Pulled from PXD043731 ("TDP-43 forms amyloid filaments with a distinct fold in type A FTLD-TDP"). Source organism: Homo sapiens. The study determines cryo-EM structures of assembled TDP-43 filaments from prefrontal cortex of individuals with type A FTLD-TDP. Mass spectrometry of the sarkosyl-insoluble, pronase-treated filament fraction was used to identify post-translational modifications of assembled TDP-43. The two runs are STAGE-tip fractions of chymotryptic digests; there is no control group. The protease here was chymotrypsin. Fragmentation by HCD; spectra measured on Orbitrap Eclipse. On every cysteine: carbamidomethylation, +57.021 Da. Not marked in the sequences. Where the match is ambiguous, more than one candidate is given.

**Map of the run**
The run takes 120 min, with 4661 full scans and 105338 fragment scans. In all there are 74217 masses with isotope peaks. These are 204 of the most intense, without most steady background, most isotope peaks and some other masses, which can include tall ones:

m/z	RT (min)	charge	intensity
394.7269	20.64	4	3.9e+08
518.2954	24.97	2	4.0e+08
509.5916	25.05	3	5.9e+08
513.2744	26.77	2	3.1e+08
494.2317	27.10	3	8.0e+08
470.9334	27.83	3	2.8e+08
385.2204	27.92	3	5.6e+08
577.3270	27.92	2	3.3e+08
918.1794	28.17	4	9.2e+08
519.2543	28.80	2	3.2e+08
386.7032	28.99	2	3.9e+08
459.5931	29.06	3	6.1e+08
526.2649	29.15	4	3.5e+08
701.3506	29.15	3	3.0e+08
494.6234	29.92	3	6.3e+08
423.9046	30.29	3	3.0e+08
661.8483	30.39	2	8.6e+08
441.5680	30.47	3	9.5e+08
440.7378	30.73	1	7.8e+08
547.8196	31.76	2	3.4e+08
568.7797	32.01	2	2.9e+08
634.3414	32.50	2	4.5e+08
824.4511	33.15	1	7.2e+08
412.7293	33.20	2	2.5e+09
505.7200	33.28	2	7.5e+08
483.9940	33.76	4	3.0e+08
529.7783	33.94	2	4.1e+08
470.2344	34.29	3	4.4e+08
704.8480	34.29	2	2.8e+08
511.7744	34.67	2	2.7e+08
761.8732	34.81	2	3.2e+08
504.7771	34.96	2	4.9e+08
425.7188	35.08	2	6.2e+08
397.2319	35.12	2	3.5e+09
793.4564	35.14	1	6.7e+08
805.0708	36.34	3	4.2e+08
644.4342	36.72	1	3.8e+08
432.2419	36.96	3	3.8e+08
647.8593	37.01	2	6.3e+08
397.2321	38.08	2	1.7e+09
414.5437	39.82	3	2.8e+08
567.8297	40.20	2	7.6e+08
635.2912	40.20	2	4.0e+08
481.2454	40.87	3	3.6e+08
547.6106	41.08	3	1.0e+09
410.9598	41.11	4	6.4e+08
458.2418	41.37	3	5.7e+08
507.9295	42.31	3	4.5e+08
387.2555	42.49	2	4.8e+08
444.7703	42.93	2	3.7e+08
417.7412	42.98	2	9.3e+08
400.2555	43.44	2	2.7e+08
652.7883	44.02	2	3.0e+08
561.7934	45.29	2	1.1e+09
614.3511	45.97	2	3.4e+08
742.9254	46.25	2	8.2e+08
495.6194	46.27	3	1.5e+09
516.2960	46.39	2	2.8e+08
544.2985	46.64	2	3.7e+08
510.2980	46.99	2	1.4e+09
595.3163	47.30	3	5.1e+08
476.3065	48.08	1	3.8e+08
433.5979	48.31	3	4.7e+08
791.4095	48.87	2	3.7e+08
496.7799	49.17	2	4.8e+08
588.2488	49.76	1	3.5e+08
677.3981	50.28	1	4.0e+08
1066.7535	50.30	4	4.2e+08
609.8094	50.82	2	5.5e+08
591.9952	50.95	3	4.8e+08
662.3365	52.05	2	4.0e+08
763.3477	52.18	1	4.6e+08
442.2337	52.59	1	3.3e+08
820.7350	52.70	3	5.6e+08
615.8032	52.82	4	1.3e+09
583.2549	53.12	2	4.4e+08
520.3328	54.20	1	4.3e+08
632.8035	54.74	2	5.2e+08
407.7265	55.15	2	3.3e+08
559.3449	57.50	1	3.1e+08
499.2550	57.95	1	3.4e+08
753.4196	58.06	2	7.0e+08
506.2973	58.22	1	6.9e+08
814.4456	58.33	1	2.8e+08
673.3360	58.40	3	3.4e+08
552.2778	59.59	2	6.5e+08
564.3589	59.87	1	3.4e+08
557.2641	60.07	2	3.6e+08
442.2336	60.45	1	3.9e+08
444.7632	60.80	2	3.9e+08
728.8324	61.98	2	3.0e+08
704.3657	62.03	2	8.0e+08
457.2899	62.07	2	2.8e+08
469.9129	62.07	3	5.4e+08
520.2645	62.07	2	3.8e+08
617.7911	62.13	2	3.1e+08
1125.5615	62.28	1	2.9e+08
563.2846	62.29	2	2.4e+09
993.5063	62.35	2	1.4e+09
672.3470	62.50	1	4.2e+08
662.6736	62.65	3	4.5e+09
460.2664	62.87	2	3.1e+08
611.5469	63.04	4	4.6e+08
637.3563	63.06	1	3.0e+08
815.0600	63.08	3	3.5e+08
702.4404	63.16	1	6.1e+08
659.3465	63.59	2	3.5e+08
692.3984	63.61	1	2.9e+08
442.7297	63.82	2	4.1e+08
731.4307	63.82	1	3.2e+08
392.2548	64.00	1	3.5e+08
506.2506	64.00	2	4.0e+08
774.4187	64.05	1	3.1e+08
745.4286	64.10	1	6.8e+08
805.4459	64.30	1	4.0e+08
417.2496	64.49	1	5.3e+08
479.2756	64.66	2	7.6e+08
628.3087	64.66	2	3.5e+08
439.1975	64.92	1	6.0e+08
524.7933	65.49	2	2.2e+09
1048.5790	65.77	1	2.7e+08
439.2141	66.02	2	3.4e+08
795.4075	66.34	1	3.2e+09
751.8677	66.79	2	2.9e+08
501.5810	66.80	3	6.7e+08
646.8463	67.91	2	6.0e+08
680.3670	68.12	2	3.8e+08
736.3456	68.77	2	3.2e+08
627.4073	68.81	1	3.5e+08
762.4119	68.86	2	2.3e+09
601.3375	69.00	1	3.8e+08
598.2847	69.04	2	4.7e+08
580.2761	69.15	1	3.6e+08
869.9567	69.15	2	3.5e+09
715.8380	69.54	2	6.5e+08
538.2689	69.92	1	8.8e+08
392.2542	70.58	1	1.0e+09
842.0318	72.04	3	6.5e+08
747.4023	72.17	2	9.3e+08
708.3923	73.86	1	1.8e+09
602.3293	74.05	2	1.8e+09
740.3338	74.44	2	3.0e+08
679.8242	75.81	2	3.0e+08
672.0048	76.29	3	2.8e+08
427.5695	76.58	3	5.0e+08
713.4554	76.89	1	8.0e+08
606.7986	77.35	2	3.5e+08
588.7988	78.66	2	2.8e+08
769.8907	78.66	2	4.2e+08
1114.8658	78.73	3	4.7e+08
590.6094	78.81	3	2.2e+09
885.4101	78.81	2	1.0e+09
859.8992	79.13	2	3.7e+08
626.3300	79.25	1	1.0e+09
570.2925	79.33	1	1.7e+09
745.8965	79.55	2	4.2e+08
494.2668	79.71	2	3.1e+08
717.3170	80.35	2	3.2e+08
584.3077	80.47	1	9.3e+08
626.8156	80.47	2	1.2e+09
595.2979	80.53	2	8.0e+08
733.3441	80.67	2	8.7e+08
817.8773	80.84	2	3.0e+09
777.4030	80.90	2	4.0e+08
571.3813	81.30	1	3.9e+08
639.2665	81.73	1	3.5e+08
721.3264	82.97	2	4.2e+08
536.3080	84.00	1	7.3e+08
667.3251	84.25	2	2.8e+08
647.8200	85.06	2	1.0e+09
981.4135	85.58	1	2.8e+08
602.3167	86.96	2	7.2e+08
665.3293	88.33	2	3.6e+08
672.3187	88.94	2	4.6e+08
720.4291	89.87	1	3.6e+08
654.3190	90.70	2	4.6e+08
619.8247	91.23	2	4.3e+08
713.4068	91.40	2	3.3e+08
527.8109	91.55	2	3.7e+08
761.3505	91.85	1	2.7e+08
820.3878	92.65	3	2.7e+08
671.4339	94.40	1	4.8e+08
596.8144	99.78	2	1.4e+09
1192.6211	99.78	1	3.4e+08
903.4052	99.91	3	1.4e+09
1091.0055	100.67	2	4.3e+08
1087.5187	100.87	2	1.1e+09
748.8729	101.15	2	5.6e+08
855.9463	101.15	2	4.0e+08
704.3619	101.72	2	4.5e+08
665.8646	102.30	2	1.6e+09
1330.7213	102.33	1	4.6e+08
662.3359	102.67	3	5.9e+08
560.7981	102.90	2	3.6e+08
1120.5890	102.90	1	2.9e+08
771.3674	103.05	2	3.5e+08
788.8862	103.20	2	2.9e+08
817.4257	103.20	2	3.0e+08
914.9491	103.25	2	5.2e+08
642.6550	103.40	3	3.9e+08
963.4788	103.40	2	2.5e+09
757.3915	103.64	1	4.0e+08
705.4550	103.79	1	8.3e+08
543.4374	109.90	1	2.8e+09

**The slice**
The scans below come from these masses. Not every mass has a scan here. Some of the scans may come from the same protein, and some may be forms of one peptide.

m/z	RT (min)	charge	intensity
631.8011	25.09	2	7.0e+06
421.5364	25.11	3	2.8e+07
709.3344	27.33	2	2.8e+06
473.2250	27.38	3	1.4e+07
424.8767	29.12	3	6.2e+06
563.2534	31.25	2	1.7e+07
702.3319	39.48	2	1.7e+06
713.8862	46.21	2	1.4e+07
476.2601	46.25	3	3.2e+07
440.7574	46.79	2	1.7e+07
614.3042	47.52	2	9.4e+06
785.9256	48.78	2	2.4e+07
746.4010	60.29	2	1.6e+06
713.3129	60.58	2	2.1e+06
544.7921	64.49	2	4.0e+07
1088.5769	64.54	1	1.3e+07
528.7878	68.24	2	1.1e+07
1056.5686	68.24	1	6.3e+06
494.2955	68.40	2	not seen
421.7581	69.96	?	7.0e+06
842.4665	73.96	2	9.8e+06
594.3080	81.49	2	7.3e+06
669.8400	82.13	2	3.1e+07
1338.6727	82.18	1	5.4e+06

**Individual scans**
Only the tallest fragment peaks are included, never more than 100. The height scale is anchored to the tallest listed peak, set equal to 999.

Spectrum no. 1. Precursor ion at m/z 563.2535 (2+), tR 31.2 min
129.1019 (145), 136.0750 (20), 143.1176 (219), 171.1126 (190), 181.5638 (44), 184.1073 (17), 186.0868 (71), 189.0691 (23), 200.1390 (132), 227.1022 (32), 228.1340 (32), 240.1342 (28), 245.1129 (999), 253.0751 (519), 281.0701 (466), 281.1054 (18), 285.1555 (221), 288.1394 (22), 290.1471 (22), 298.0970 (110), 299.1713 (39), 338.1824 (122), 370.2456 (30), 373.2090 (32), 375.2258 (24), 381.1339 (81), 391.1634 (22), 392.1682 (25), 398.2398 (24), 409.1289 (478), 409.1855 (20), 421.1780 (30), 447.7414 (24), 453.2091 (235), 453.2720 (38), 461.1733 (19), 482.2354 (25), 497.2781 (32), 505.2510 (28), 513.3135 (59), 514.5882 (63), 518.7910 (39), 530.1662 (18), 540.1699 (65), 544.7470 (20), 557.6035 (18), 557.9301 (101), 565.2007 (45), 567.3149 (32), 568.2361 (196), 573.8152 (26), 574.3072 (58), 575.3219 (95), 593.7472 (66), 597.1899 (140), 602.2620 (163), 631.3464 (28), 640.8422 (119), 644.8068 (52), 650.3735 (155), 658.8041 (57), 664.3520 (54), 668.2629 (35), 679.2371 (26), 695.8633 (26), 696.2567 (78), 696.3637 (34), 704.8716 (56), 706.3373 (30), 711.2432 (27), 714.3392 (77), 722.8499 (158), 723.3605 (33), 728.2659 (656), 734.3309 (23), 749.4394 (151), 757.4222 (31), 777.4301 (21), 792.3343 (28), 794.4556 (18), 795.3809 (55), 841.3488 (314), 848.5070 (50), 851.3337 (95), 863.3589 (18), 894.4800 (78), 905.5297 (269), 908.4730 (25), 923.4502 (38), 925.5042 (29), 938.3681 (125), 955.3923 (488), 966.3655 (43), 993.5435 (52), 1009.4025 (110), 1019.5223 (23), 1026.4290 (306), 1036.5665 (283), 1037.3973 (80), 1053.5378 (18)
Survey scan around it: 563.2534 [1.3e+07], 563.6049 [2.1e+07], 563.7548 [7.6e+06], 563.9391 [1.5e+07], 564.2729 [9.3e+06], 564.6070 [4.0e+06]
Best match: VANLCDDRY (prob. 99%)
Source protein: Choline dehydrogenase, mitochondrial (CHDH, Q8NE62)
Annotation:
728.2659 y(5)
955.3923 y(7)
841.3488 y(6)
1026.4290 y(8)
453.2091 y(3)
285.1555 b(3)
143.1176 a(2)
568.2361 y(4)
171.1126 b(2)
938.3681 y(7)-NH3
338.1824 y(2)
1009.4025 y(8)-NH3
299.1713 int(ANL)
421.1780 y(6) 2+
370.2456 a(4)
711.2432 y(5)-NH3
398.2398 b(4)
136.0750 immonium Y

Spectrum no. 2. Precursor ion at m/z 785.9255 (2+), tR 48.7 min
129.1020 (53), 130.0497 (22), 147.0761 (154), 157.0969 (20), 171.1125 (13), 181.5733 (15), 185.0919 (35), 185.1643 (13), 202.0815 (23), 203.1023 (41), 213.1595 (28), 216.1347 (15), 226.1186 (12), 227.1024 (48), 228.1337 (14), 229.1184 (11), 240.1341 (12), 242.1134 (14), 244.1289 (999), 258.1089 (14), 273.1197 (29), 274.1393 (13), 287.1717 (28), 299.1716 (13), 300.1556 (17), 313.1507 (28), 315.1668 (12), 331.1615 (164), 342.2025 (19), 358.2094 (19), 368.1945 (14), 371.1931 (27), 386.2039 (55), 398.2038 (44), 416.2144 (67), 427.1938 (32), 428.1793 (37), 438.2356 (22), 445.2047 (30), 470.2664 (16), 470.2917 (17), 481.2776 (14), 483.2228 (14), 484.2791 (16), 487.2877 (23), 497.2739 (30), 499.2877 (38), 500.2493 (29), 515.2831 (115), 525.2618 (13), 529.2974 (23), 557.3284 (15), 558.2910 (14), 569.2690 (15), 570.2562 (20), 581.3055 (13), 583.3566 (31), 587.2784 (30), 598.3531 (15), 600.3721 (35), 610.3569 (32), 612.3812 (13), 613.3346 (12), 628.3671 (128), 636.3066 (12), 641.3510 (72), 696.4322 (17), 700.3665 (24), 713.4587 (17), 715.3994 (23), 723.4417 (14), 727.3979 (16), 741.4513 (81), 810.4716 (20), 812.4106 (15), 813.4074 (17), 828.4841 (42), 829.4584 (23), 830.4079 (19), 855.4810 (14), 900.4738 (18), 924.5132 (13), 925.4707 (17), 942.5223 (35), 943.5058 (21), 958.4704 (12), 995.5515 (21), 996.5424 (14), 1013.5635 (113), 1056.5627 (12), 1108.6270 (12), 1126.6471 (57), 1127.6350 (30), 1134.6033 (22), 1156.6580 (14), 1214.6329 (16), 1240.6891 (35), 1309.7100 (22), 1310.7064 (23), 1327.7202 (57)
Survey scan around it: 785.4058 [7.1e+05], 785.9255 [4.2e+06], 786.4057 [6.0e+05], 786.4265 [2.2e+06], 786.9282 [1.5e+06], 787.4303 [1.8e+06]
Best match: ASKEVILSGGAINSPQ (prob. 99%)
Source protein: Choline dehydrogenase, mitochondrial (CHDH, Q8NE62)
Annotation:
244.1289 y(2)
331.1615 y(3)
147.0761 y(1)
628.3671 b(6)
515.2831 b(5)
1013.5635 b(11)
741.4513 b(7)
416.2144 b(4)
1126.6471 b(12)
1327.7202 b(14)
386.2039 int(AINS)
227.1024 y(2)-NH3
398.2038 b(4)-H2O
828.4841 b(8)
428.1793 y(4)-NH3
600.3721 a(6)
1240.6891 b(13)
185.0919 int(SP)
942.5223 b(10)
427.1938 y(4)-H2O
610.3569 b(6)-H2O
445.2047 y(4)
497.2739 b(5)-H2O
273.1197 int(SGGA)
213.1595 int(VI)
313.1507 y(3)-H2O
287.1717 b(3)
202.0815 int(NS)
487.2877 a(5)
1310.7064 b(14)-NH3
1309.7100 b(14)-H2O
130.0497 y(1)-NH3
995.5515 b(11)-H2O
810.4716 b(8)-H2O
157.0969 int(SP-CO)
830.4079 y(9)
342.2025 int(EVI)
925.4707 y(10)-H2O
713.4587 a(7)
216.1347 int(SK)
723.4417 b(7)-H2O
228.1337 int(IN)
558.2910 y(5)
996.5424 b(11)-NH3
924.5132 b(10)-H2O
299.1716 int(AIN)
185.1643 int(VI-CO)
1108.6270 b(12)-H2O
226.1186 y(2)-H2O
1056.5627 y(11)
315.1668 int(INS)
229.1184 int(EV)

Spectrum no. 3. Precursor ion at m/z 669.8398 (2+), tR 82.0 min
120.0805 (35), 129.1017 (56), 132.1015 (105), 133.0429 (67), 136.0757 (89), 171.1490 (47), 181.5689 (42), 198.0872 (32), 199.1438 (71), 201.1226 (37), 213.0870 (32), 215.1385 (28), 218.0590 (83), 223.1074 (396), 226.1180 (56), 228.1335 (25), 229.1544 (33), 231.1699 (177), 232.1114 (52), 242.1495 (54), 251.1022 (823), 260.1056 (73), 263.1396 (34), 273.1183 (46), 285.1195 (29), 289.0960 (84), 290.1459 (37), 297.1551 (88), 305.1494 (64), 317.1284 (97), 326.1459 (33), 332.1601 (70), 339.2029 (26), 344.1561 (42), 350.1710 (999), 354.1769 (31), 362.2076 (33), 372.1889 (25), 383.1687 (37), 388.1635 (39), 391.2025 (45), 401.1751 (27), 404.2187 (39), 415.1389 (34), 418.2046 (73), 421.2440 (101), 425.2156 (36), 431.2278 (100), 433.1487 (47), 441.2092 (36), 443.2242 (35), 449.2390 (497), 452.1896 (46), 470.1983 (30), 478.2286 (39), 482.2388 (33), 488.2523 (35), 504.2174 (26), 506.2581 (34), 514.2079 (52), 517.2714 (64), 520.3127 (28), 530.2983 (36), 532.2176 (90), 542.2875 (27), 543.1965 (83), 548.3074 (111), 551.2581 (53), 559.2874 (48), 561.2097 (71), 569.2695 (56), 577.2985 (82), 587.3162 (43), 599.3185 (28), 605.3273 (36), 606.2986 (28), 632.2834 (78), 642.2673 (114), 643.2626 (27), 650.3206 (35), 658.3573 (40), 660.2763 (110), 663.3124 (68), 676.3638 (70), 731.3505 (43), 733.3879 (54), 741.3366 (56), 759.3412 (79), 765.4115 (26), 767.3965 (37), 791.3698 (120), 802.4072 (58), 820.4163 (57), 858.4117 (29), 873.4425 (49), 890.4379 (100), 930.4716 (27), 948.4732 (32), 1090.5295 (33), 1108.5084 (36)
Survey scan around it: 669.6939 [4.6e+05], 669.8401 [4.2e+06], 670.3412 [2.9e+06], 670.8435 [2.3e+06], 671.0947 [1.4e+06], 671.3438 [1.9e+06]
Best match: SYVVVGAGSAGCVL (prob. 99%)
Source protein: Choline dehydrogenase, mitochondrial (CHDH, Q8NE62)
Annotation:
350.1710 b(3)
251.1022 b(2)
449.2390 b(4)
223.1074 a(2)
231.1699 y(2)
791.3698 y(9)
548.3074 b(5)
132.1015 y(1)
421.2440 a(4)
890.4379 y(10)
431.2278 b(4)-H2O
317.1284 int(GCV)
136.0757 immonium Y
289.0960 int(AGC)
218.0590 int(GC)
260.1056 int(CV)
199.1438 int(VV)
332.1601 b(3)-H2O
676.3638 b(7)
663.3124 y(7)
133.0429 immonium C(cam)
802.4072 b(9)-H2O
820.4163 b(9)
733.3879 b(8)
232.1114 int(CV-CO)
873.4425 b(10)-H2O
171.1490 int(VV-CO)
273.1183 int(GAGS)
391.2025 y(3)
587.3162 b(6)-H2O
658.3573 b(7)-H2O
388.1635 int(AGCV)
530.2983 b(5)-H2O
1108.5084 b(12)
605.3273 b(6)
263.1396 int(YV)
362.2076 int(YVV)
948.4732 b(11)
520.3127 a(5)
930.4716 b(11)-H2O
228.1335 int(VGA)

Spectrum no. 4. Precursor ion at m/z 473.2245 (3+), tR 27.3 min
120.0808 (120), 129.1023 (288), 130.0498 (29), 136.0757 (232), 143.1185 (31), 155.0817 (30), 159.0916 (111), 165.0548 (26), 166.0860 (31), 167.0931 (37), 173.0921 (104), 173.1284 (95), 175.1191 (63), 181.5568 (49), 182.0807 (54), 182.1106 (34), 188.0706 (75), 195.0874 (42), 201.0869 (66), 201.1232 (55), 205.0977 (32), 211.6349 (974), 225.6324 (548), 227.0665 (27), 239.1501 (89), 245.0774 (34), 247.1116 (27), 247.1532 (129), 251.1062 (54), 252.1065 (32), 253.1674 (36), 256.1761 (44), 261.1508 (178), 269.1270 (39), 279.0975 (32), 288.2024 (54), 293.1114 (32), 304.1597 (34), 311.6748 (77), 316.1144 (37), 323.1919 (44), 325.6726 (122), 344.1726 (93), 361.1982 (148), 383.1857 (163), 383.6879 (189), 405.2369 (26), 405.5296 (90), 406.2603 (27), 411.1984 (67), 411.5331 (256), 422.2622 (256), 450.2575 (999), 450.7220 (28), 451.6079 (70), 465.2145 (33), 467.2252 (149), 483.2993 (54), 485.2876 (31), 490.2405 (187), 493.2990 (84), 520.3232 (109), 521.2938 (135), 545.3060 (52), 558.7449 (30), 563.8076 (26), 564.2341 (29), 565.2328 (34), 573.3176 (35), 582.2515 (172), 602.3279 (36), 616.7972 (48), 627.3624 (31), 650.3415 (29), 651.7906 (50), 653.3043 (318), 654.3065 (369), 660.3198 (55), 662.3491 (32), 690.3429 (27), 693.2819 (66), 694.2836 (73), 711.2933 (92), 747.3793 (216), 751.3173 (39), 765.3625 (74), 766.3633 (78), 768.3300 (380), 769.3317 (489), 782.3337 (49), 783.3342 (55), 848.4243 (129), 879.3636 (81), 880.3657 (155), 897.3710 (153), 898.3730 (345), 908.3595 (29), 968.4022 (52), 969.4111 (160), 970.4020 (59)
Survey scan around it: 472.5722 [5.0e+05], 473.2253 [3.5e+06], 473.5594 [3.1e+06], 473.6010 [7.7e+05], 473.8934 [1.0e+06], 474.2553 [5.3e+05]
Best match: VRGHAEDYERW (prob. 99%)
Source protein: Choline dehydrogenase, mitochondrial (CHDH, Q8NE62)
Annotation:
450.2575 b(4)
225.6324 b(4) 2+
768.3300 y(5)
653.3043 y(4)
422.2622 a(4)
136.0757 immonium Y
490.2405 y(3)
261.1508 b(5) 2+
383.1857 b(7) 2+
897.3710 y(6)
467.2252 precursor-H2O 3+
361.1982 y(2)
521.2938 b(5)
325.6726 b(6) 2+
120.0808 b(2)-NH3 2+
159.0916 immonium W
344.1726 y(2)-NH3
239.1501 b(2)-NH3
493.2990 a(5)
879.3636 y(6)-H2O
765.3625 b(7)
968.4022 y(7)
256.1761 b(2)
316.1144 int(AED)
205.0977 y(1)
650.3415 b(6)

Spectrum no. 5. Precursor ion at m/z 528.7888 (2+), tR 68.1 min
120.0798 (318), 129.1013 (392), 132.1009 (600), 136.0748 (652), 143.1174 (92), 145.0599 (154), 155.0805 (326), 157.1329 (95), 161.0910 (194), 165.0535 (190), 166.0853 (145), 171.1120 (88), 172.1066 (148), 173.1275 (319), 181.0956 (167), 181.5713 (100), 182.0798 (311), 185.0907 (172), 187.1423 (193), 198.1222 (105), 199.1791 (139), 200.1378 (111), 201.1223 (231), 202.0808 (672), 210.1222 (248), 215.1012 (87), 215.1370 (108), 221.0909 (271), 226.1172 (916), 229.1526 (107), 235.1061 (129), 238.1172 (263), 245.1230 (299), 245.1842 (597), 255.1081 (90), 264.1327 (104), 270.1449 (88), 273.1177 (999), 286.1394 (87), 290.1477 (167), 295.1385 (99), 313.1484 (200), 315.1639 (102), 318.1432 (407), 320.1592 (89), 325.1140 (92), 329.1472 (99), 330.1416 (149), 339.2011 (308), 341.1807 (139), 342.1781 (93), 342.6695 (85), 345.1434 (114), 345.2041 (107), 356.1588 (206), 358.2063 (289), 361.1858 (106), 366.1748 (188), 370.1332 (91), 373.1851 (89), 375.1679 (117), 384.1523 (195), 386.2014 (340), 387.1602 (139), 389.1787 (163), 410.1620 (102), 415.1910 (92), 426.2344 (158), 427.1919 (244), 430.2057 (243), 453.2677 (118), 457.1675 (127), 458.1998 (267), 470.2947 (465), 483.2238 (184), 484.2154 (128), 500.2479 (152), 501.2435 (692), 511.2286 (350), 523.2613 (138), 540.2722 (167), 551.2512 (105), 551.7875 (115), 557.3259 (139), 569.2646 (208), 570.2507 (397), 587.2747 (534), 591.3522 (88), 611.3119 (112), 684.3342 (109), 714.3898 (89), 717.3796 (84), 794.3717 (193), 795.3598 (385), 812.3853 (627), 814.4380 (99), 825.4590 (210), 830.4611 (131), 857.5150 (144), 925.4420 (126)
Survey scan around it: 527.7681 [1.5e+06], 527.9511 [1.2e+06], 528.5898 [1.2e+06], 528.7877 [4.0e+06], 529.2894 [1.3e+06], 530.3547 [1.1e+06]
Best match: SGGAINSPQLL (prob. 99%)
Source protein: Choline dehydrogenase, mitochondrial (CHDH, Q8NE62)
Annotation:
273.1177 b(4)
202.0808 b(3)
812.3853 b(9)
132.1009 y(1)
245.1842 y(2)
587.2747 b(7)
470.2947 y(4)
570.2507 b(7)-NH3
795.3598 b(9)-NH3
386.2014 b(5)
339.2011 int(PQL)
245.1230 a(4)
358.2063 a(5)
427.1919 int(NSPQ)
569.2646 b(7)-H2O
313.1484 int(SPQ)
794.3717 b(9)-H2O
426.2344 int(SPQL)
145.0599 b(2)
500.2479 b(6)
557.3259 y(5)
453.2677 y(4)-NH3
315.1639 int(INS)
295.1385 int(SPQ-H2O)
255.1081 b(4)-H2O

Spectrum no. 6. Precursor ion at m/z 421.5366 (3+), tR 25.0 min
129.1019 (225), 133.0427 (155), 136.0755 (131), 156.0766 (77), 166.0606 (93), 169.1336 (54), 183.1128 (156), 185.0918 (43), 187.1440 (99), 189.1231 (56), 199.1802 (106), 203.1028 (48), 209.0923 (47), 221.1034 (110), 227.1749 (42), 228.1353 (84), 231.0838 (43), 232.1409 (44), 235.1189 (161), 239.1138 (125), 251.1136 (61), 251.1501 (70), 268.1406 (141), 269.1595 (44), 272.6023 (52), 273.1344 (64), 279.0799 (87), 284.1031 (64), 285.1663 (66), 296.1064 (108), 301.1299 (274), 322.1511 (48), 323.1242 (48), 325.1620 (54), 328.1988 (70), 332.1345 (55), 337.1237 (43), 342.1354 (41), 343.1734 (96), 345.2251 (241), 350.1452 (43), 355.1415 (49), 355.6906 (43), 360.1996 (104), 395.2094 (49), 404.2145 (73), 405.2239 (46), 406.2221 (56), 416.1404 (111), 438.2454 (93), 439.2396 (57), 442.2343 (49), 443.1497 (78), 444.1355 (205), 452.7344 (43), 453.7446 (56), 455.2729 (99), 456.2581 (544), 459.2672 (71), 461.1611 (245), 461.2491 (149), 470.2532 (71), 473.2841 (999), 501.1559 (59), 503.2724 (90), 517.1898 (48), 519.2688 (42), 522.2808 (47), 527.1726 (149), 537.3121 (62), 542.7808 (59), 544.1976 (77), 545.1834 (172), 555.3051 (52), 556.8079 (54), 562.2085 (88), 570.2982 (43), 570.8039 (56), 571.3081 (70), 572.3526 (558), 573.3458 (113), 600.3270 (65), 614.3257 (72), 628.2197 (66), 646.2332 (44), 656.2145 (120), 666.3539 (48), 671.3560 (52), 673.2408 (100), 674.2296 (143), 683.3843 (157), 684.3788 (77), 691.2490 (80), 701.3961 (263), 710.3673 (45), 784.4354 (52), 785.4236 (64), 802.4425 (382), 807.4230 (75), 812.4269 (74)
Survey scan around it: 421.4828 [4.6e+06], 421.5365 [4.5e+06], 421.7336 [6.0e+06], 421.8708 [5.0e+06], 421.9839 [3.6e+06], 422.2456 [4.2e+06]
Best match: CYHTEVQRGL (prob. 99%)
Source protein: Choline dehydrogenase, mitochondrial (CHDH, Q8NE62)
Annotation:
473.2841 y(4)
572.3526 y(5)
456.2581 y(4)-NH3
802.4425 y(7)
301.1299 int(YH)
701.3961 y(6)
461.1611 b(3)
345.2251 y(3)
683.3843 y(6)-H2O
133.0427 a(1)
461.2491 y(8)-H2O 2+
136.0755 immonium Y
239.1138 int(HT)
221.1034 int(HT-H2O)
296.1064 a(2)
673.2408 b(5)-H2O
455.2729 y(4)-H2O
562.2085 b(4)
228.1353 int(VQ)
691.2490 b(5)
443.1497 b(3)-H2O
544.1976 b(4)-H2O
470.2532 y(8) 2+
328.1988 y(3)-NH3
285.1663 int(QR)
273.1344 int(YH-CO)
785.4236 y(7)-NH3
542.7808 y(9)-H2O 2+
189.1231 y(2)
272.6023 b(4)-H2O 2+
784.4354 y(7)-H2O
337.1237 b(5)-H2O 2+
231.0838 b(3) 2+

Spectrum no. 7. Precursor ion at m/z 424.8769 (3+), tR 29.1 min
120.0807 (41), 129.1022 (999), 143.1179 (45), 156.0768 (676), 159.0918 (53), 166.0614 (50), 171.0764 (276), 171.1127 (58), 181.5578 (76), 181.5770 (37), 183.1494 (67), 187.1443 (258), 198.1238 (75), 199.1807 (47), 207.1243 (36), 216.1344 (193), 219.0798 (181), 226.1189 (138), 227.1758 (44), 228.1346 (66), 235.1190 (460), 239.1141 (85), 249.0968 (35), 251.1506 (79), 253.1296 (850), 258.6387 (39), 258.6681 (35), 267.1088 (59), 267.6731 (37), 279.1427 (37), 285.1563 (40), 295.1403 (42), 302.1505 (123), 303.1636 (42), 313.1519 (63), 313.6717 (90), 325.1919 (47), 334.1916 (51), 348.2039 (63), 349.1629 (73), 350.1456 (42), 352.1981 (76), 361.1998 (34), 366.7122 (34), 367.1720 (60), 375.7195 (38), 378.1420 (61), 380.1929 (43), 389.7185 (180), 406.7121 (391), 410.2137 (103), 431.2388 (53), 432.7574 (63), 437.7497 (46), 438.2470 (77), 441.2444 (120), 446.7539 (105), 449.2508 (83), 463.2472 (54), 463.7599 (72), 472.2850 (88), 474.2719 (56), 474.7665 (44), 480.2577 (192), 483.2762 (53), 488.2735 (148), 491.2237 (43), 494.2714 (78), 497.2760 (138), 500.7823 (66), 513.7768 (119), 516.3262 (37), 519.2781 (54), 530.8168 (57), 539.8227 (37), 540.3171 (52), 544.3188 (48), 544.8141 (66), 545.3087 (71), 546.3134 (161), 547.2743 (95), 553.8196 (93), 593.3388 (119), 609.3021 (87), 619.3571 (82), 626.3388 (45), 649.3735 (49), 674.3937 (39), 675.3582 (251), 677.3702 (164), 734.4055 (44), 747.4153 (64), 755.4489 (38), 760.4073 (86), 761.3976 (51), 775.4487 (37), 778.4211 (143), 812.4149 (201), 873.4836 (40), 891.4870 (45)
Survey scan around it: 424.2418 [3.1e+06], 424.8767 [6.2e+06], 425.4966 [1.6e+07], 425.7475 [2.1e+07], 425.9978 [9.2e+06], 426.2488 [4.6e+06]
Best match: DMTIHEGKRW (prob. 90%)
Source protein: Choline dehydrogenase, mitochondrial (CHDH, Q8NE62)
Annotation:
406.7121 y(6) 2+
675.3582 y(5)
812.4149 y(6)
219.0798 a(2)
546.3134 y(4)
513.7768 y(8) 2+
463.2472 y(7) 2+
159.0918 immonium W
361.1998 y(2)

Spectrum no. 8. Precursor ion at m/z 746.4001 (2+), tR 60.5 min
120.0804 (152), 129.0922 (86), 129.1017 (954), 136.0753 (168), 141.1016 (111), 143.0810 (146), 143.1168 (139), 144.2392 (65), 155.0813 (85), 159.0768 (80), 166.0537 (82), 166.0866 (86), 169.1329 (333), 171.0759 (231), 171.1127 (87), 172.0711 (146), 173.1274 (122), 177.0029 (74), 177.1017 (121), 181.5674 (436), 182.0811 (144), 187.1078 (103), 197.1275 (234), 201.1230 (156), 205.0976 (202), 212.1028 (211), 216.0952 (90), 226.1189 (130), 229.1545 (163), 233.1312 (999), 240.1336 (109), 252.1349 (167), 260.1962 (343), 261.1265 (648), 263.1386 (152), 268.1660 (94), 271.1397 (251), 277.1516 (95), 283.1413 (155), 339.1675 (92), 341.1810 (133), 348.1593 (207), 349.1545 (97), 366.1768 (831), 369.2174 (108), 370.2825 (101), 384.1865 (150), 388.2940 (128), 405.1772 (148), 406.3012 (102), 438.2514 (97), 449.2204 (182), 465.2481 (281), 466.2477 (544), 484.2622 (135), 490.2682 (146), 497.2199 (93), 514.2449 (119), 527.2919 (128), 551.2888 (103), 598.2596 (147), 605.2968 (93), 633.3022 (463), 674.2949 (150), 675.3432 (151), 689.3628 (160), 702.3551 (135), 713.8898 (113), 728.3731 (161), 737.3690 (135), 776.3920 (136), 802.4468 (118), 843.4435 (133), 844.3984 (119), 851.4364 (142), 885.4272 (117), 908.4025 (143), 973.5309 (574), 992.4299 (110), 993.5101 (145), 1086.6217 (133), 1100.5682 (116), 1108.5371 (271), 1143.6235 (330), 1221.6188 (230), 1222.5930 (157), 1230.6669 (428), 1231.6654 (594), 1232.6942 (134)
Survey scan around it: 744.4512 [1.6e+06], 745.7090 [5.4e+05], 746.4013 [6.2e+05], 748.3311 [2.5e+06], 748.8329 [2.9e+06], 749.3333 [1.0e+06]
Best match: M[Oxidation]LSGIGNADDLKKL with an M+1 precursor (prob. 90%)
Source protein: Choline dehydrogenase, mitochondrial (CHDH, Q8NE62)
Annotation:
233.1312 a(2)
261.1265 b(2)
1231.6654 y(12) isotope
973.5309 y(9)
1230.6669 y(12)
260.1962 y(2)
1143.6235 y(11)
197.1275 b(2)-CH4SO
348.1593 b(3)
405.1772 b(4)
341.1810 b(4)-CH4SO
1086.6217 y(10)
388.2940 y(3)
370.2825 y(3)-H2O

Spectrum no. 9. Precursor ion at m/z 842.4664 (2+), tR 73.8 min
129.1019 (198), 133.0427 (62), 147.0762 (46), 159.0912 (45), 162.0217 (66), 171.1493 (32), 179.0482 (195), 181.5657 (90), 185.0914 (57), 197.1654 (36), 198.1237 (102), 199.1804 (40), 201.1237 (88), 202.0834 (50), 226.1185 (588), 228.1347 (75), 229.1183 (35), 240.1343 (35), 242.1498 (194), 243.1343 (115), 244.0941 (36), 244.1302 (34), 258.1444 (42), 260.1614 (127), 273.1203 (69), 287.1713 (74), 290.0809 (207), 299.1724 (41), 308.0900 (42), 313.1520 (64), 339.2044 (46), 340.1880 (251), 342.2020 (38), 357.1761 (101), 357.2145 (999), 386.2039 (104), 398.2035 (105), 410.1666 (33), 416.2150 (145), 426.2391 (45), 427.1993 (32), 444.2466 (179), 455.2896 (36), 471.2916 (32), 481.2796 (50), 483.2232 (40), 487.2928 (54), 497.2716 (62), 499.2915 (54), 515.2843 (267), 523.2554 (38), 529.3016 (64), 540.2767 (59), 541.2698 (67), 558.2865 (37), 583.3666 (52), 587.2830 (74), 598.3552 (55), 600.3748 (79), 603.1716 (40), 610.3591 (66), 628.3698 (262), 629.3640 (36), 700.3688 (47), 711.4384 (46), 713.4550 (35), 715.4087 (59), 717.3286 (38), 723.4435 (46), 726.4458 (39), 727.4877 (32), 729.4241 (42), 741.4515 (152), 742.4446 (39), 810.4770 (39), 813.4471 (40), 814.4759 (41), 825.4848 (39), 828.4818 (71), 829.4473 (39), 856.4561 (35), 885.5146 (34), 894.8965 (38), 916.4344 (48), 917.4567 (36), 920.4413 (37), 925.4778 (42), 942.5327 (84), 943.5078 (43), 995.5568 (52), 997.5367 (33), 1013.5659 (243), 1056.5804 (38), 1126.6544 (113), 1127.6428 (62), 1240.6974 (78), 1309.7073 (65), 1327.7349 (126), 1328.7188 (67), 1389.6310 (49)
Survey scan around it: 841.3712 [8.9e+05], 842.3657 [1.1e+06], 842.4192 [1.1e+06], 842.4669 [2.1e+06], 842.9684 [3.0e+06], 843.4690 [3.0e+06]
Relative to scan 2, this peptide measures about 113.08 Da heavier. Shared peaks include scan 2's b(6), b(7), b(8), b(10), b(11), b(12), b(13) and b(14). Moved by the same mass: scan 2's y(1) to 260.1614 (y(2) here), y(2) to 357.2145 (y(3) here), y(3) to 444.2466 (y(4) here), y(4) to 558.2865 (y(5) here).
Best match: ASKEVILSGGAINSPQL (prob. 99%)
Source protein: Choline dehydrogenase, mitochondrial (CHDH, Q8NE62)
Annotation:
357.2145 y(3)
226.1185 int(PQ)
515.2843 b(5)
628.3698 b(6)
340.1880 y(3)-NH3
1013.5659 b(11)
242.1498 y(2)-H2O
444.2466 y(4)
741.4515 b(7)
416.2150 b(4)
260.1614 y(2)
1327.7349 b(14)
243.1343 y(2)-NH3
1126.6544 b(12)
398.2035 b(4)-H2O
386.2039 int(AINS)
198.1237 int(PQ-CO)
201.1237 int(LS)
942.5327 b(10)
600.3748 a(6)
1240.6974 b(13)
228.1347 int(IN)
287.1713 b(3)
828.4818 b(8)
273.1203 int(SGGA)
541.2698 y(5)-NH3
610.3591 b(6)-H2O
1309.7073 b(14)-H2O
313.1520 int(SPQ)
497.2716 b(5)-H2O
540.2767 y(5)-H2O
185.0914 int(SP)
487.2928 a(5)
995.5568 b(11)-H2O
202.0834 int(NS)
723.4435 b(7)-H2O
339.2044 y(3)-H2O
426.2391 y(4)-H2O
258.1444 int(KE)
925.4778 y(10)-H2O
299.1724 int(AIN)
810.4770 b(8)-H2O
342.2020 int(EVI)
1056.5804 y(11)
558.2865 y(5)
455.2896 int(EVIL)
713.4550 a(7)
229.1183 int(EV)
240.1343 int(KE-H2O)
856.4561 y(9)
885.5146 b(9)

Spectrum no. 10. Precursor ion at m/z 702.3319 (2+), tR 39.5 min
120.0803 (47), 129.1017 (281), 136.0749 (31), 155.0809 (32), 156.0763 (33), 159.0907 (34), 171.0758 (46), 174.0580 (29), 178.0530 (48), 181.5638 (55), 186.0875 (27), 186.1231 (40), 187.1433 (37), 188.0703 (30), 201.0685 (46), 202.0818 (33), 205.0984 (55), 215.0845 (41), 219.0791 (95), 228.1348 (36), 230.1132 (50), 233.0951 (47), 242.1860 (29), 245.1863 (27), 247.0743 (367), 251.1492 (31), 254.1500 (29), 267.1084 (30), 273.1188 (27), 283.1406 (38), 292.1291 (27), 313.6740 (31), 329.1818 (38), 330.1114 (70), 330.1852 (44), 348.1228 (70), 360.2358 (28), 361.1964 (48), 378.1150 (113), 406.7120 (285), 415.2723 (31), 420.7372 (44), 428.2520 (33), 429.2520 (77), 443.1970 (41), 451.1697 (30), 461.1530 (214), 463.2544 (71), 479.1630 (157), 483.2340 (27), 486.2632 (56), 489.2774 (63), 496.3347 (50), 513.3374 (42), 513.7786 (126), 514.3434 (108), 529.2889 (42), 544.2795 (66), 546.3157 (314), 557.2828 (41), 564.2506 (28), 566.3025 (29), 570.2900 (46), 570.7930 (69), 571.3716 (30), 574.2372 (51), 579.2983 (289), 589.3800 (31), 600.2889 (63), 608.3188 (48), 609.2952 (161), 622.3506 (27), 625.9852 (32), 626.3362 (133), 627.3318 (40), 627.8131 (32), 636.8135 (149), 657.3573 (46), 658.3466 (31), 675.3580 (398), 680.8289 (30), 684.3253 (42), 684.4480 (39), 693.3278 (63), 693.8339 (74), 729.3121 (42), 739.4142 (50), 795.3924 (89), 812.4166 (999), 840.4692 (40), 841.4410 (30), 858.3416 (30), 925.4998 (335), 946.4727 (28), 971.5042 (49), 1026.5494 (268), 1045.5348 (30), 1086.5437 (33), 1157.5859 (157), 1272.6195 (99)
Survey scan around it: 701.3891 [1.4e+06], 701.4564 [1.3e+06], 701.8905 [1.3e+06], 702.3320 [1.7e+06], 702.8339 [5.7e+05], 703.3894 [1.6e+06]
Against scan 7, this peptide measures about 131.04 Da heavier. Shared peaks include that scan's y(2), y(4), y(5), y(6), y(6) 2+, y(7) 2+ and y(8) 2+.
Best match: MDMTIHEGKRW (prob. 99%)
Source protein: Choline dehydrogenase, mitochondrial (CHDH, Q8NE62)
Annotation:
812.4166 y(6)
675.3580 y(5)
247.0743 b(2)
925.4998 y(7)
546.3157 y(4)
579.2983 y(9) 2+
406.7120 y(6) 2+
1026.5494 y(8)
461.1530 b(4)-H2O
479.1630 b(4)
1157.5859 y(9)
636.8135 y(10) 2+
513.7786 y(8) 2+
378.1150 b(3)
1272.6195 y(10)
219.0791 a(2)
795.3924 y(6)-NH3
693.8339 precursor-H2O 2+ isotope
463.2544 y(7) 2+
348.1228 int(DMT)
330.1114 int(DMT-H2O)
600.2889 b(10) 2+
693.3278 precursor-H2O 2+
205.0984 y(1)
574.2372 b(5)-H2O
361.1964 y(2)
233.0951 int(MT)
570.2900 y(9)-H2O 2+
529.2889 y(4)-NH3
729.3121 b(6)
215.0845 int(MT-H2O)
186.1231 int(GK)
159.0907 immonium W
627.8131 y(10)-H2O 2+
251.1492 int(IH)
451.1697 a(4)
858.3416 b(7)
267.1084 int(HE)

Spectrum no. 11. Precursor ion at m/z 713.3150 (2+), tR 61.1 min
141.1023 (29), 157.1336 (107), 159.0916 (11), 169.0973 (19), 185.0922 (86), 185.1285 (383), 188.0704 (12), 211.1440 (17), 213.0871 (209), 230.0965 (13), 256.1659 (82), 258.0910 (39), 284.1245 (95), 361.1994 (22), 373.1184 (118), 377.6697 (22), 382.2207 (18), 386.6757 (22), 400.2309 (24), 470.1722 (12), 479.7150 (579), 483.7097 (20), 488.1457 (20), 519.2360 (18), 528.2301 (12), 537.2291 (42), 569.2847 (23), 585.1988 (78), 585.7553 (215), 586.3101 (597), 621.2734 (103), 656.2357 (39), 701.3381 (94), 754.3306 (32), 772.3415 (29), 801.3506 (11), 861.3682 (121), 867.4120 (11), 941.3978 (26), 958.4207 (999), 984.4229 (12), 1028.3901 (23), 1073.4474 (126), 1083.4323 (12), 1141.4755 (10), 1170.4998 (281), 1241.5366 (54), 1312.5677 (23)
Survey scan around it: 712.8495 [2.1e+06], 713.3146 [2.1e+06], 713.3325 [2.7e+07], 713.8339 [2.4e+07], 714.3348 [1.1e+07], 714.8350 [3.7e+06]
Best match: VANLCDDRYNW (prob. 60%); another sequence or form (prob. 40%)
Source protein: Choline dehydrogenase, mitochondrial (CHDH, Q8NE62), if the peptide is right
Annotation:
621.2734 y(4)-NH3
1028.3901 y(7)
159.0916 immonium W
1141.4755 y(8)

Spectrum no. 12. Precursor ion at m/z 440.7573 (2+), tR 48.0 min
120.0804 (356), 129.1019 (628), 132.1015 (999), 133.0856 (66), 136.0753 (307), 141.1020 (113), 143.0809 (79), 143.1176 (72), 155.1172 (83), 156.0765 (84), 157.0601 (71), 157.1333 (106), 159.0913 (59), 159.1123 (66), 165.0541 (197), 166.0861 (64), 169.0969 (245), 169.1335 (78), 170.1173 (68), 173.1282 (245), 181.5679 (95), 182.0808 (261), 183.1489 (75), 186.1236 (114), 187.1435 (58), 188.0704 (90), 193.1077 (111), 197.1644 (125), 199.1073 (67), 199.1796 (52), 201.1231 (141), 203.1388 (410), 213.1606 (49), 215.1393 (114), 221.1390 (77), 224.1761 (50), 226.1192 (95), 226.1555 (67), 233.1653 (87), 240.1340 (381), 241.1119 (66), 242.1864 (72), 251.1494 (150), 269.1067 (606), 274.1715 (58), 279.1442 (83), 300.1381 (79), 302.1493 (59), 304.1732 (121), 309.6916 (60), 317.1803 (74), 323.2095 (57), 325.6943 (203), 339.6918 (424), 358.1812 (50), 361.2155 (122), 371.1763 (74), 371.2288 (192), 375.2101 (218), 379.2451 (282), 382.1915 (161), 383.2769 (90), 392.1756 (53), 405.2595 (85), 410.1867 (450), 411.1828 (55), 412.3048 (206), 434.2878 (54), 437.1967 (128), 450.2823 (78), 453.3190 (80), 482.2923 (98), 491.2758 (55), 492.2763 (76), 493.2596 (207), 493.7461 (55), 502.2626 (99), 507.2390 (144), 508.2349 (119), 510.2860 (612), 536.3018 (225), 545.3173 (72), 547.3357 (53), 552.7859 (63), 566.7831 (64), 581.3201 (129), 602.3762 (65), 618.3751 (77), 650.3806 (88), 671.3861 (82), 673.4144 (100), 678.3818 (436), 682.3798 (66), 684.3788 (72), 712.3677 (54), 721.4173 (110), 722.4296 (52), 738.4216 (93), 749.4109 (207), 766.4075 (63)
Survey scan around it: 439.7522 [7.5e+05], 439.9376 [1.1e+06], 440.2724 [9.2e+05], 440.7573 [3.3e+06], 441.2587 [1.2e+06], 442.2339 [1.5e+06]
Best match: KIHMPAAL (prob. 99%)
Source protein: Choline dehydrogenase, mitochondrial (CHDH, Q8NE62)
Annotation:
132.1015 y(1)
510.2860 b(4)
678.3818 b(6)
339.6918 b(6) 2+
203.1388 y(2)
240.1340 int(PAA)
379.2451 b(3)
375.2101 b(7) 2+
749.4109 b(7)
493.2596 b(4)-NH3
371.2288 y(4)
382.1915 int(IHM)
437.1967 int(HMPA)
304.1732 b(5) 2+
721.4173 a(7)
482.2923 a(4)
650.3806 a(6)
300.1381 int(MPA)
492.2763 b(4)-H2O
371.1763 int(MPAA)
242.1864 b(2)
224.1761 b(2)-H2O

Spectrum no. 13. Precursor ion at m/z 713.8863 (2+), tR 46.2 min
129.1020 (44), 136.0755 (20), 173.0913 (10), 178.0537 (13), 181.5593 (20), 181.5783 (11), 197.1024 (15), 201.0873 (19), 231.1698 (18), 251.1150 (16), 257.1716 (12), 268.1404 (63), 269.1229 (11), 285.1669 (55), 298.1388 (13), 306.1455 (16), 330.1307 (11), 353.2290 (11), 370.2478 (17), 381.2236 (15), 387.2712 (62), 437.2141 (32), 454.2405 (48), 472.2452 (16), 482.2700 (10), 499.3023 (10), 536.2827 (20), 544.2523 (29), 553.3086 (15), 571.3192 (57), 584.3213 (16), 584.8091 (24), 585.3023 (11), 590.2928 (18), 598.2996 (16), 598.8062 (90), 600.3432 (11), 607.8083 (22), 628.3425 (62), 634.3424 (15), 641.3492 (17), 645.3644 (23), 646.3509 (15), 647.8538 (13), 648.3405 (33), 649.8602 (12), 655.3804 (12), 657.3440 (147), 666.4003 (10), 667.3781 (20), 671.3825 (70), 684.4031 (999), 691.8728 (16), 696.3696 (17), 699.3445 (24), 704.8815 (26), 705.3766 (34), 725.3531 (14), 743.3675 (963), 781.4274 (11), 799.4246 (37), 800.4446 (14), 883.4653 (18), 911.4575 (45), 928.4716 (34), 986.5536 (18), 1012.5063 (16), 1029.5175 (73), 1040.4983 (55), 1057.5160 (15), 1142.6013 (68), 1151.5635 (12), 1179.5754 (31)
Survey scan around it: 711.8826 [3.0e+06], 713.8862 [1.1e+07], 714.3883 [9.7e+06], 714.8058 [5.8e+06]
Best match: AGRLTEDPAERVL (prob. 99%)
Source protein: Choline dehydrogenase, mitochondrial (CHDH, Q8NE62)
Annotation:
684.4031 y(6)
743.3675 b(7)
598.8062 b(11) 2+
1029.5175 y(9)
1142.6013 y(10)
268.1404 b(3)-NH3
387.2712 y(3)
628.3425 b(6)
285.1669 b(3)
1040.4983 b(10)
454.2405 int(PAER)
911.4575 b(9)
799.4246 y(7)
928.4716 y(8)
705.3766 precursor-NH3 2+
648.3405 b(12) 2+
1179.5754 b(11)-NH3
704.8815 precursor-H2O 2+
667.3781 y(6)-NH3
201.0873 int(AE)
590.2928 b(11)-NH3 2+
883.4653 a(9)
231.1698 y(2)
370.2478 y(3)-NH3
641.3492 y(11)-NH3 2+
1012.5063 y(9)-NH3
381.2236 b(4)-NH3
553.3086 int(PAERV)
725.3531 b(7)-H2O
298.1388 int(PAE)
257.1716 a(3)
649.8602 y(11) 2+
600.3432 a(6)
781.4274 y(7)-H2O
666.4003 y(6)-H2O
499.3023 b(5)
173.0913 int(AE-CO)
482.2700 b(5)-NH3

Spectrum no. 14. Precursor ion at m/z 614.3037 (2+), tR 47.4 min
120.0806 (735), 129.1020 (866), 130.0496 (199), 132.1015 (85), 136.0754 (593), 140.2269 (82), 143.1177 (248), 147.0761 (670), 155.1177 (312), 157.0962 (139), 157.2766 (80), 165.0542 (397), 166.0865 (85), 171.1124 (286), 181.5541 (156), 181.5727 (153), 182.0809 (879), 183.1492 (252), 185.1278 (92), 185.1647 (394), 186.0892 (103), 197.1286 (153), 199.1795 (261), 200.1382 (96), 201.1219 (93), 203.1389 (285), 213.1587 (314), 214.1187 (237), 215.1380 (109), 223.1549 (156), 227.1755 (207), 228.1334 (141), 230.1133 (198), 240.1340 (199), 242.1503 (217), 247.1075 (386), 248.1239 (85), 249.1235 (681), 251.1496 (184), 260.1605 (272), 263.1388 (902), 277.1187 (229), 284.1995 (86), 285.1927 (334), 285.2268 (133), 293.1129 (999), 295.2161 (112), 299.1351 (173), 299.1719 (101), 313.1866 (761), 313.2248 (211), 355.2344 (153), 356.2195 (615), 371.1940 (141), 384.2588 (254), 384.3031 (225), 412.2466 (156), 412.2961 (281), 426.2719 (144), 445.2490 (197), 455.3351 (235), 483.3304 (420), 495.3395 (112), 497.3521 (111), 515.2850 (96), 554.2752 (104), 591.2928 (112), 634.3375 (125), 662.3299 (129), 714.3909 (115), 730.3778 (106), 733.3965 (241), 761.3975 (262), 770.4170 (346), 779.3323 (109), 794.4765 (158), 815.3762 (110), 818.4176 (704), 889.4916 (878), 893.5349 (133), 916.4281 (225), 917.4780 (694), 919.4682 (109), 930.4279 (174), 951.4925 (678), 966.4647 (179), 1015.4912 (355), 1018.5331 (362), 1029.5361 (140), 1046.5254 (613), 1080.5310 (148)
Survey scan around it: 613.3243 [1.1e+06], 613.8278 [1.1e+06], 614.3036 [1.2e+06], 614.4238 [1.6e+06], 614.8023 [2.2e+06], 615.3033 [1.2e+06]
Best match: FEGTRAVGVEY (prob. 99%)
Source protein: Choline dehydrogenase, mitochondrial (CHDH, Q8NE62)
Annotation:
293.1129 y(2)-H2O
182.0809 y(1)
889.4916 a(9)
120.0806 immonium F
818.4176 b(8)
917.4780 b(9)
249.1235 a(2)
951.4925 y(9)
1046.5254 b(10)
136.0754 immonium Y
1018.5331 a(10)
761.3975 b(7)
733.3965 a(7)
277.1187 b(2)
1080.5310 y(10)
228.1334 int(AVG)
662.3299 b(6)
591.2928 b(5)

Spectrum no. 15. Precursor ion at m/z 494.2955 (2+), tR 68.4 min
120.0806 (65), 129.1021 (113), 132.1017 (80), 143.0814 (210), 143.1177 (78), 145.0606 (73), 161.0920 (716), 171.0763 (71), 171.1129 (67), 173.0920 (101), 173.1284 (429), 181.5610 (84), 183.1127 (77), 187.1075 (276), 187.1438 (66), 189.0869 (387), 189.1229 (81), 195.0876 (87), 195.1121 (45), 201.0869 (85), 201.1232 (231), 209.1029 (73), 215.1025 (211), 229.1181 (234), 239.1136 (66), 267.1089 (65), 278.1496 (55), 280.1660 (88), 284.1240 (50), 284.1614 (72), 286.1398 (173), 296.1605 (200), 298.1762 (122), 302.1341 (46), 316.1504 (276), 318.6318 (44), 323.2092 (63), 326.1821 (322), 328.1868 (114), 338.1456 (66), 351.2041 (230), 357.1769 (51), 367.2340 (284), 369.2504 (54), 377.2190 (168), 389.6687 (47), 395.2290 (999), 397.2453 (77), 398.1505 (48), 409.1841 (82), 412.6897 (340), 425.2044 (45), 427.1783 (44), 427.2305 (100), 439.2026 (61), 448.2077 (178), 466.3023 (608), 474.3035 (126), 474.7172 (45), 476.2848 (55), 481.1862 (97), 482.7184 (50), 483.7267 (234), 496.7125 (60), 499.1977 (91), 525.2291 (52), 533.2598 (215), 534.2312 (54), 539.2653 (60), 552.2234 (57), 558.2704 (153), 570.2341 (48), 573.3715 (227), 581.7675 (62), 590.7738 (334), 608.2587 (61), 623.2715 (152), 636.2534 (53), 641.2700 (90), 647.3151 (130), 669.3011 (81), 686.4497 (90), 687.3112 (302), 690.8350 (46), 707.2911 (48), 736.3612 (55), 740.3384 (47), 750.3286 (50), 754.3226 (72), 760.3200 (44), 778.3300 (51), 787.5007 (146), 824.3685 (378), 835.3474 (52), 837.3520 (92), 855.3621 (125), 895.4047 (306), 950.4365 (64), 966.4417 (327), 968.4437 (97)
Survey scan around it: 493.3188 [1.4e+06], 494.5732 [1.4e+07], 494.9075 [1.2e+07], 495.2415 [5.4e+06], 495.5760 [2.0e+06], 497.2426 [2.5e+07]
Best match: AETLVSRVL (prob. 90%)
Source protein: Choline dehydrogenase, mitochondrial (CHDH, Q8NE62)
Annotation:
573.3715 y(5)
787.5007 y(7)
474.3035 y(4)
173.0920 a(2)
686.4497 y(6)
201.0869 b(2)
132.1017 y(1)
284.1240 b(3)-H2O
302.1341 b(3)

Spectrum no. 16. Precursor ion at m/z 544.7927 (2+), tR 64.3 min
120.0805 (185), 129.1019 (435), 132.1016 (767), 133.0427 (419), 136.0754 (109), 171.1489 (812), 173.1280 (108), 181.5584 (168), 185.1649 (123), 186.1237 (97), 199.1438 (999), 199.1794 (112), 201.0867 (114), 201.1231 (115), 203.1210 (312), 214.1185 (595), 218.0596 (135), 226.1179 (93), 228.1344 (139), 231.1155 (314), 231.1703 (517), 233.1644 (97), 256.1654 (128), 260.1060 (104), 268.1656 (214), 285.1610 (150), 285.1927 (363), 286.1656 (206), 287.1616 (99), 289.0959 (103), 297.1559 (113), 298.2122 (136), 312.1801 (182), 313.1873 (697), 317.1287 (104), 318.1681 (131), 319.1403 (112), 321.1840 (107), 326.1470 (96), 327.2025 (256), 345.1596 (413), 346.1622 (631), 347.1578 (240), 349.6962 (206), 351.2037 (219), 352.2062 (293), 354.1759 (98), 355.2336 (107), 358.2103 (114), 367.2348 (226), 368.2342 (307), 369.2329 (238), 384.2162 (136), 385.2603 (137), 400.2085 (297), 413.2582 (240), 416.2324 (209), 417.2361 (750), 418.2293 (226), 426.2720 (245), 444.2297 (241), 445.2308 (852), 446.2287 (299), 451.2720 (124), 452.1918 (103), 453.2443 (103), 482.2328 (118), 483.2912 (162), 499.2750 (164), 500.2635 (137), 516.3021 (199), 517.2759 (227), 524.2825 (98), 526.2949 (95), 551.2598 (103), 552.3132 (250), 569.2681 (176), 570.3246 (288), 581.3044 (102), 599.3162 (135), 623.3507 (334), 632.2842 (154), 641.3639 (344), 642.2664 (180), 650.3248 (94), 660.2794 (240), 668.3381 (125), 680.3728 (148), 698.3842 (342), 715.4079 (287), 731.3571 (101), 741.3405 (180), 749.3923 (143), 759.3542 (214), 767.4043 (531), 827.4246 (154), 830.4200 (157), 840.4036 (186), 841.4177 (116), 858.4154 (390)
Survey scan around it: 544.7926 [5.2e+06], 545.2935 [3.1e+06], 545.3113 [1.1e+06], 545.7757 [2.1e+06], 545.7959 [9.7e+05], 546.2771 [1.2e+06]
Relative to scan 3, the neutral mass is about 250.09 Da lighter. Shared peaks include scan 3's y(1) and y(2). Shifted by that mass: scan 3's b(4) to 199.1438 (b(2) here), b(5) to 298.2122 (b(3) here), b(6) to 355.2336 (b(4) here), b(7) to 426.2720 (b(5) here), b(8) to 483.2912 (b(6) here).
Best match: VVVGAGSAGCVL (prob. 99%)
Source protein: Choline dehydrogenase, mitochondrial (CHDH, Q8NE62)
Annotation:
199.1438 b(2)
171.1489 a(2)
132.1016 y(1)
231.1703 y(2)
133.0427 immonium C(cam)
858.4154 b(10)
641.3639 b(8)
698.3842 b(9)
623.3507 b(8)-H2O
570.3246 b(7)
327.2025 int(VVGA)
552.3132 b(7)-H2O
426.2720 b(5)
840.4036 b(10)-H2O
483.2912 b(6)
830.4200 a(10)
680.3728 b(9)-H2O
228.1344 int(VGA)
298.2122 b(3)
256.1654 int(VVG)
355.2336 b(4)
317.1287 int(GCV)
289.0959 int(AGC)

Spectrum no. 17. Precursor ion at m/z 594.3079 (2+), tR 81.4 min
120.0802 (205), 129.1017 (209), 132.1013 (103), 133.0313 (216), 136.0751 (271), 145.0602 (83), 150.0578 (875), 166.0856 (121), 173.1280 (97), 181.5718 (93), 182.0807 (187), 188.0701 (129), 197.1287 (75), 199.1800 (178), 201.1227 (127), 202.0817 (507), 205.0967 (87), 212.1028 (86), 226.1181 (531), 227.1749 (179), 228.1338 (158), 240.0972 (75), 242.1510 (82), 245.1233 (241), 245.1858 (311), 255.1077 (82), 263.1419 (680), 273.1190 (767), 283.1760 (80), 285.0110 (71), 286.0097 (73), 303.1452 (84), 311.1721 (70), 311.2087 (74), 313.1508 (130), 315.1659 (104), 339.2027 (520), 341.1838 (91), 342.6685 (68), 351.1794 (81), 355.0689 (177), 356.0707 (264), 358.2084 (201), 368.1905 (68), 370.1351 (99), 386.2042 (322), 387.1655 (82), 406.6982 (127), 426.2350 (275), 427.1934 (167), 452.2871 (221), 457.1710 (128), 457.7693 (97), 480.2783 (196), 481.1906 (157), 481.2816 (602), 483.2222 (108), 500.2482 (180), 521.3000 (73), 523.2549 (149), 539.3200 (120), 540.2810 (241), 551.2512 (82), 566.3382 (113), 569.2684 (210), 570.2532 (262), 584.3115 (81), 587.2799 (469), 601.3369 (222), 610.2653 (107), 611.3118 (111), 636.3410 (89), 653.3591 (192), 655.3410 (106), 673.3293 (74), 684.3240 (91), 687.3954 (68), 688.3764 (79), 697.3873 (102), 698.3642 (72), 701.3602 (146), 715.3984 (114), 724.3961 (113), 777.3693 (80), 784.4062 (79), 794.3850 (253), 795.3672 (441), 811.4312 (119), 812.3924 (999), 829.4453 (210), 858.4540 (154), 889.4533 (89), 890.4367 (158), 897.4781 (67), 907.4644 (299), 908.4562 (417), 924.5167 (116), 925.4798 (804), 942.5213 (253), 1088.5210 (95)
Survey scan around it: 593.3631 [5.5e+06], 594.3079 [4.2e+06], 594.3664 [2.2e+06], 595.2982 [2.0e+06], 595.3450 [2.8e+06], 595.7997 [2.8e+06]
Relative to scan 5, the neutral mass is about 131.04 Da heavier. Shared peaks include that scan's b(2), b(3), b(4), b(5), b(6), b(7) and b(9). Shifted by that mass: that scan's y(1) to 263.1419 (y(2) here), y(4) to 601.3369 (y(5) here), y(5) to 688.3764 (y(6) here).
Best match: SGGAINSPQLLM (prob. 99%)
Source protein: Choline dehydrogenase, mitochondrial (CHDH, Q8NE62)
Annotation:
812.3924 b(9)
150.0578 y(1)
925.4798 b(10)
273.1190 b(4)
263.1419 y(2)
226.1181 int(PQ)
339.2027 int(PQL)
202.0817 b(3)
587.2799 b(7)
795.3672 b(9)-NH3
908.4562 b(10)-NH3
386.2042 b(5)
907.4644 b(10)-H2O
426.2350 int(SPQL)
570.2532 b(7)-NH3
794.3850 b(9)-H2O
245.1233 a(4)
601.3369 y(5)
452.2871 int(PQLL)
569.2684 b(7)-H2O
358.2084 a(5)
500.2482 b(6)
227.1749 int(LL)
199.1800 int(LL-CO)
427.1934 int(NSPQ)
228.1338 int(IN)
313.1508 int(SPQ)
483.2222 b(6)-NH3
315.1659 int(INS)
684.3240 b(8)
145.0602 b(2)
242.1510 int(QL)
255.1077 b(4)-H2O
584.3115 y(5)-NH3
784.4062 y(7)-H2O
688.3764 y(6)
368.1905 b(5)-H2O
897.4781 y(8)-H2O

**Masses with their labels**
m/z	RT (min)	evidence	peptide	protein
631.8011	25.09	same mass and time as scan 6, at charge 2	CYHTEVQRGL	CHDH
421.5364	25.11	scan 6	CYHTEVQRGL	CHDH
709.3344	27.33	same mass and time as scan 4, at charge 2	VRGHAEDYERW	CHDH
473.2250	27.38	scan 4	VRGHAEDYERW	CHDH
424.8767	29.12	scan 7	DMTIHEGKRW	CHDH
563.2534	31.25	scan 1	VANLCDDRY	CHDH
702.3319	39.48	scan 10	MDMTIHEGKRW	CHDH
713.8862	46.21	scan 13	AGRLTEDPAERVL	CHDH
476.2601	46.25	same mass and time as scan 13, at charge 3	AGRLTEDPAERVL	CHDH
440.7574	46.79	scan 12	KIHMPAAL	CHDH
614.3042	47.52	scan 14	FEGTRAVGVEY	CHDH
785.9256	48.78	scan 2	ASKEVILSGGAINSPQ	CHDH
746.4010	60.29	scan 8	M[Oxidation]LSGIGNADDLKKL with an M+1 precursor	CHDH
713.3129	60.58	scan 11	VANLCDDRYNW (uncertain)	CHDH, if the peptide is right
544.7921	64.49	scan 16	VVVGAGSAGCVL	CHDH
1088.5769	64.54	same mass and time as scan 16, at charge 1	VVVGAGSAGCVL	CHDH
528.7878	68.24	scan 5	SGGAINSPQLL	CHDH
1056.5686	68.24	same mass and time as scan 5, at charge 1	SGGAINSPQLL	CHDH
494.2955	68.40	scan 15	AETLVSRVL	CHDH
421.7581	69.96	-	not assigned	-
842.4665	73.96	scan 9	ASKEVILSGGAINSPQL	CHDH
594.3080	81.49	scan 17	SGGAINSPQLLM	CHDH
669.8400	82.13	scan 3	SYVVVGAGSAGCVL	CHDH
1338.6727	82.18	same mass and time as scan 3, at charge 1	SYVVVGAGSAGCVL	CHDH

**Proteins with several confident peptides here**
- Scans 1, 2, 3, 4, 5, 6, 7, 8, 9, 10, 12, 13, 14, 15, 16 and 17: 16 peptides of Choline dehydrogenase, mitochondrial (CHDH, Q8NE62). These scans cover residues 42-68, 87-103, 106-115, 140-150, 228-238, 258-277 and 288-319 of its 594 residues. Scan 11 may belong here too.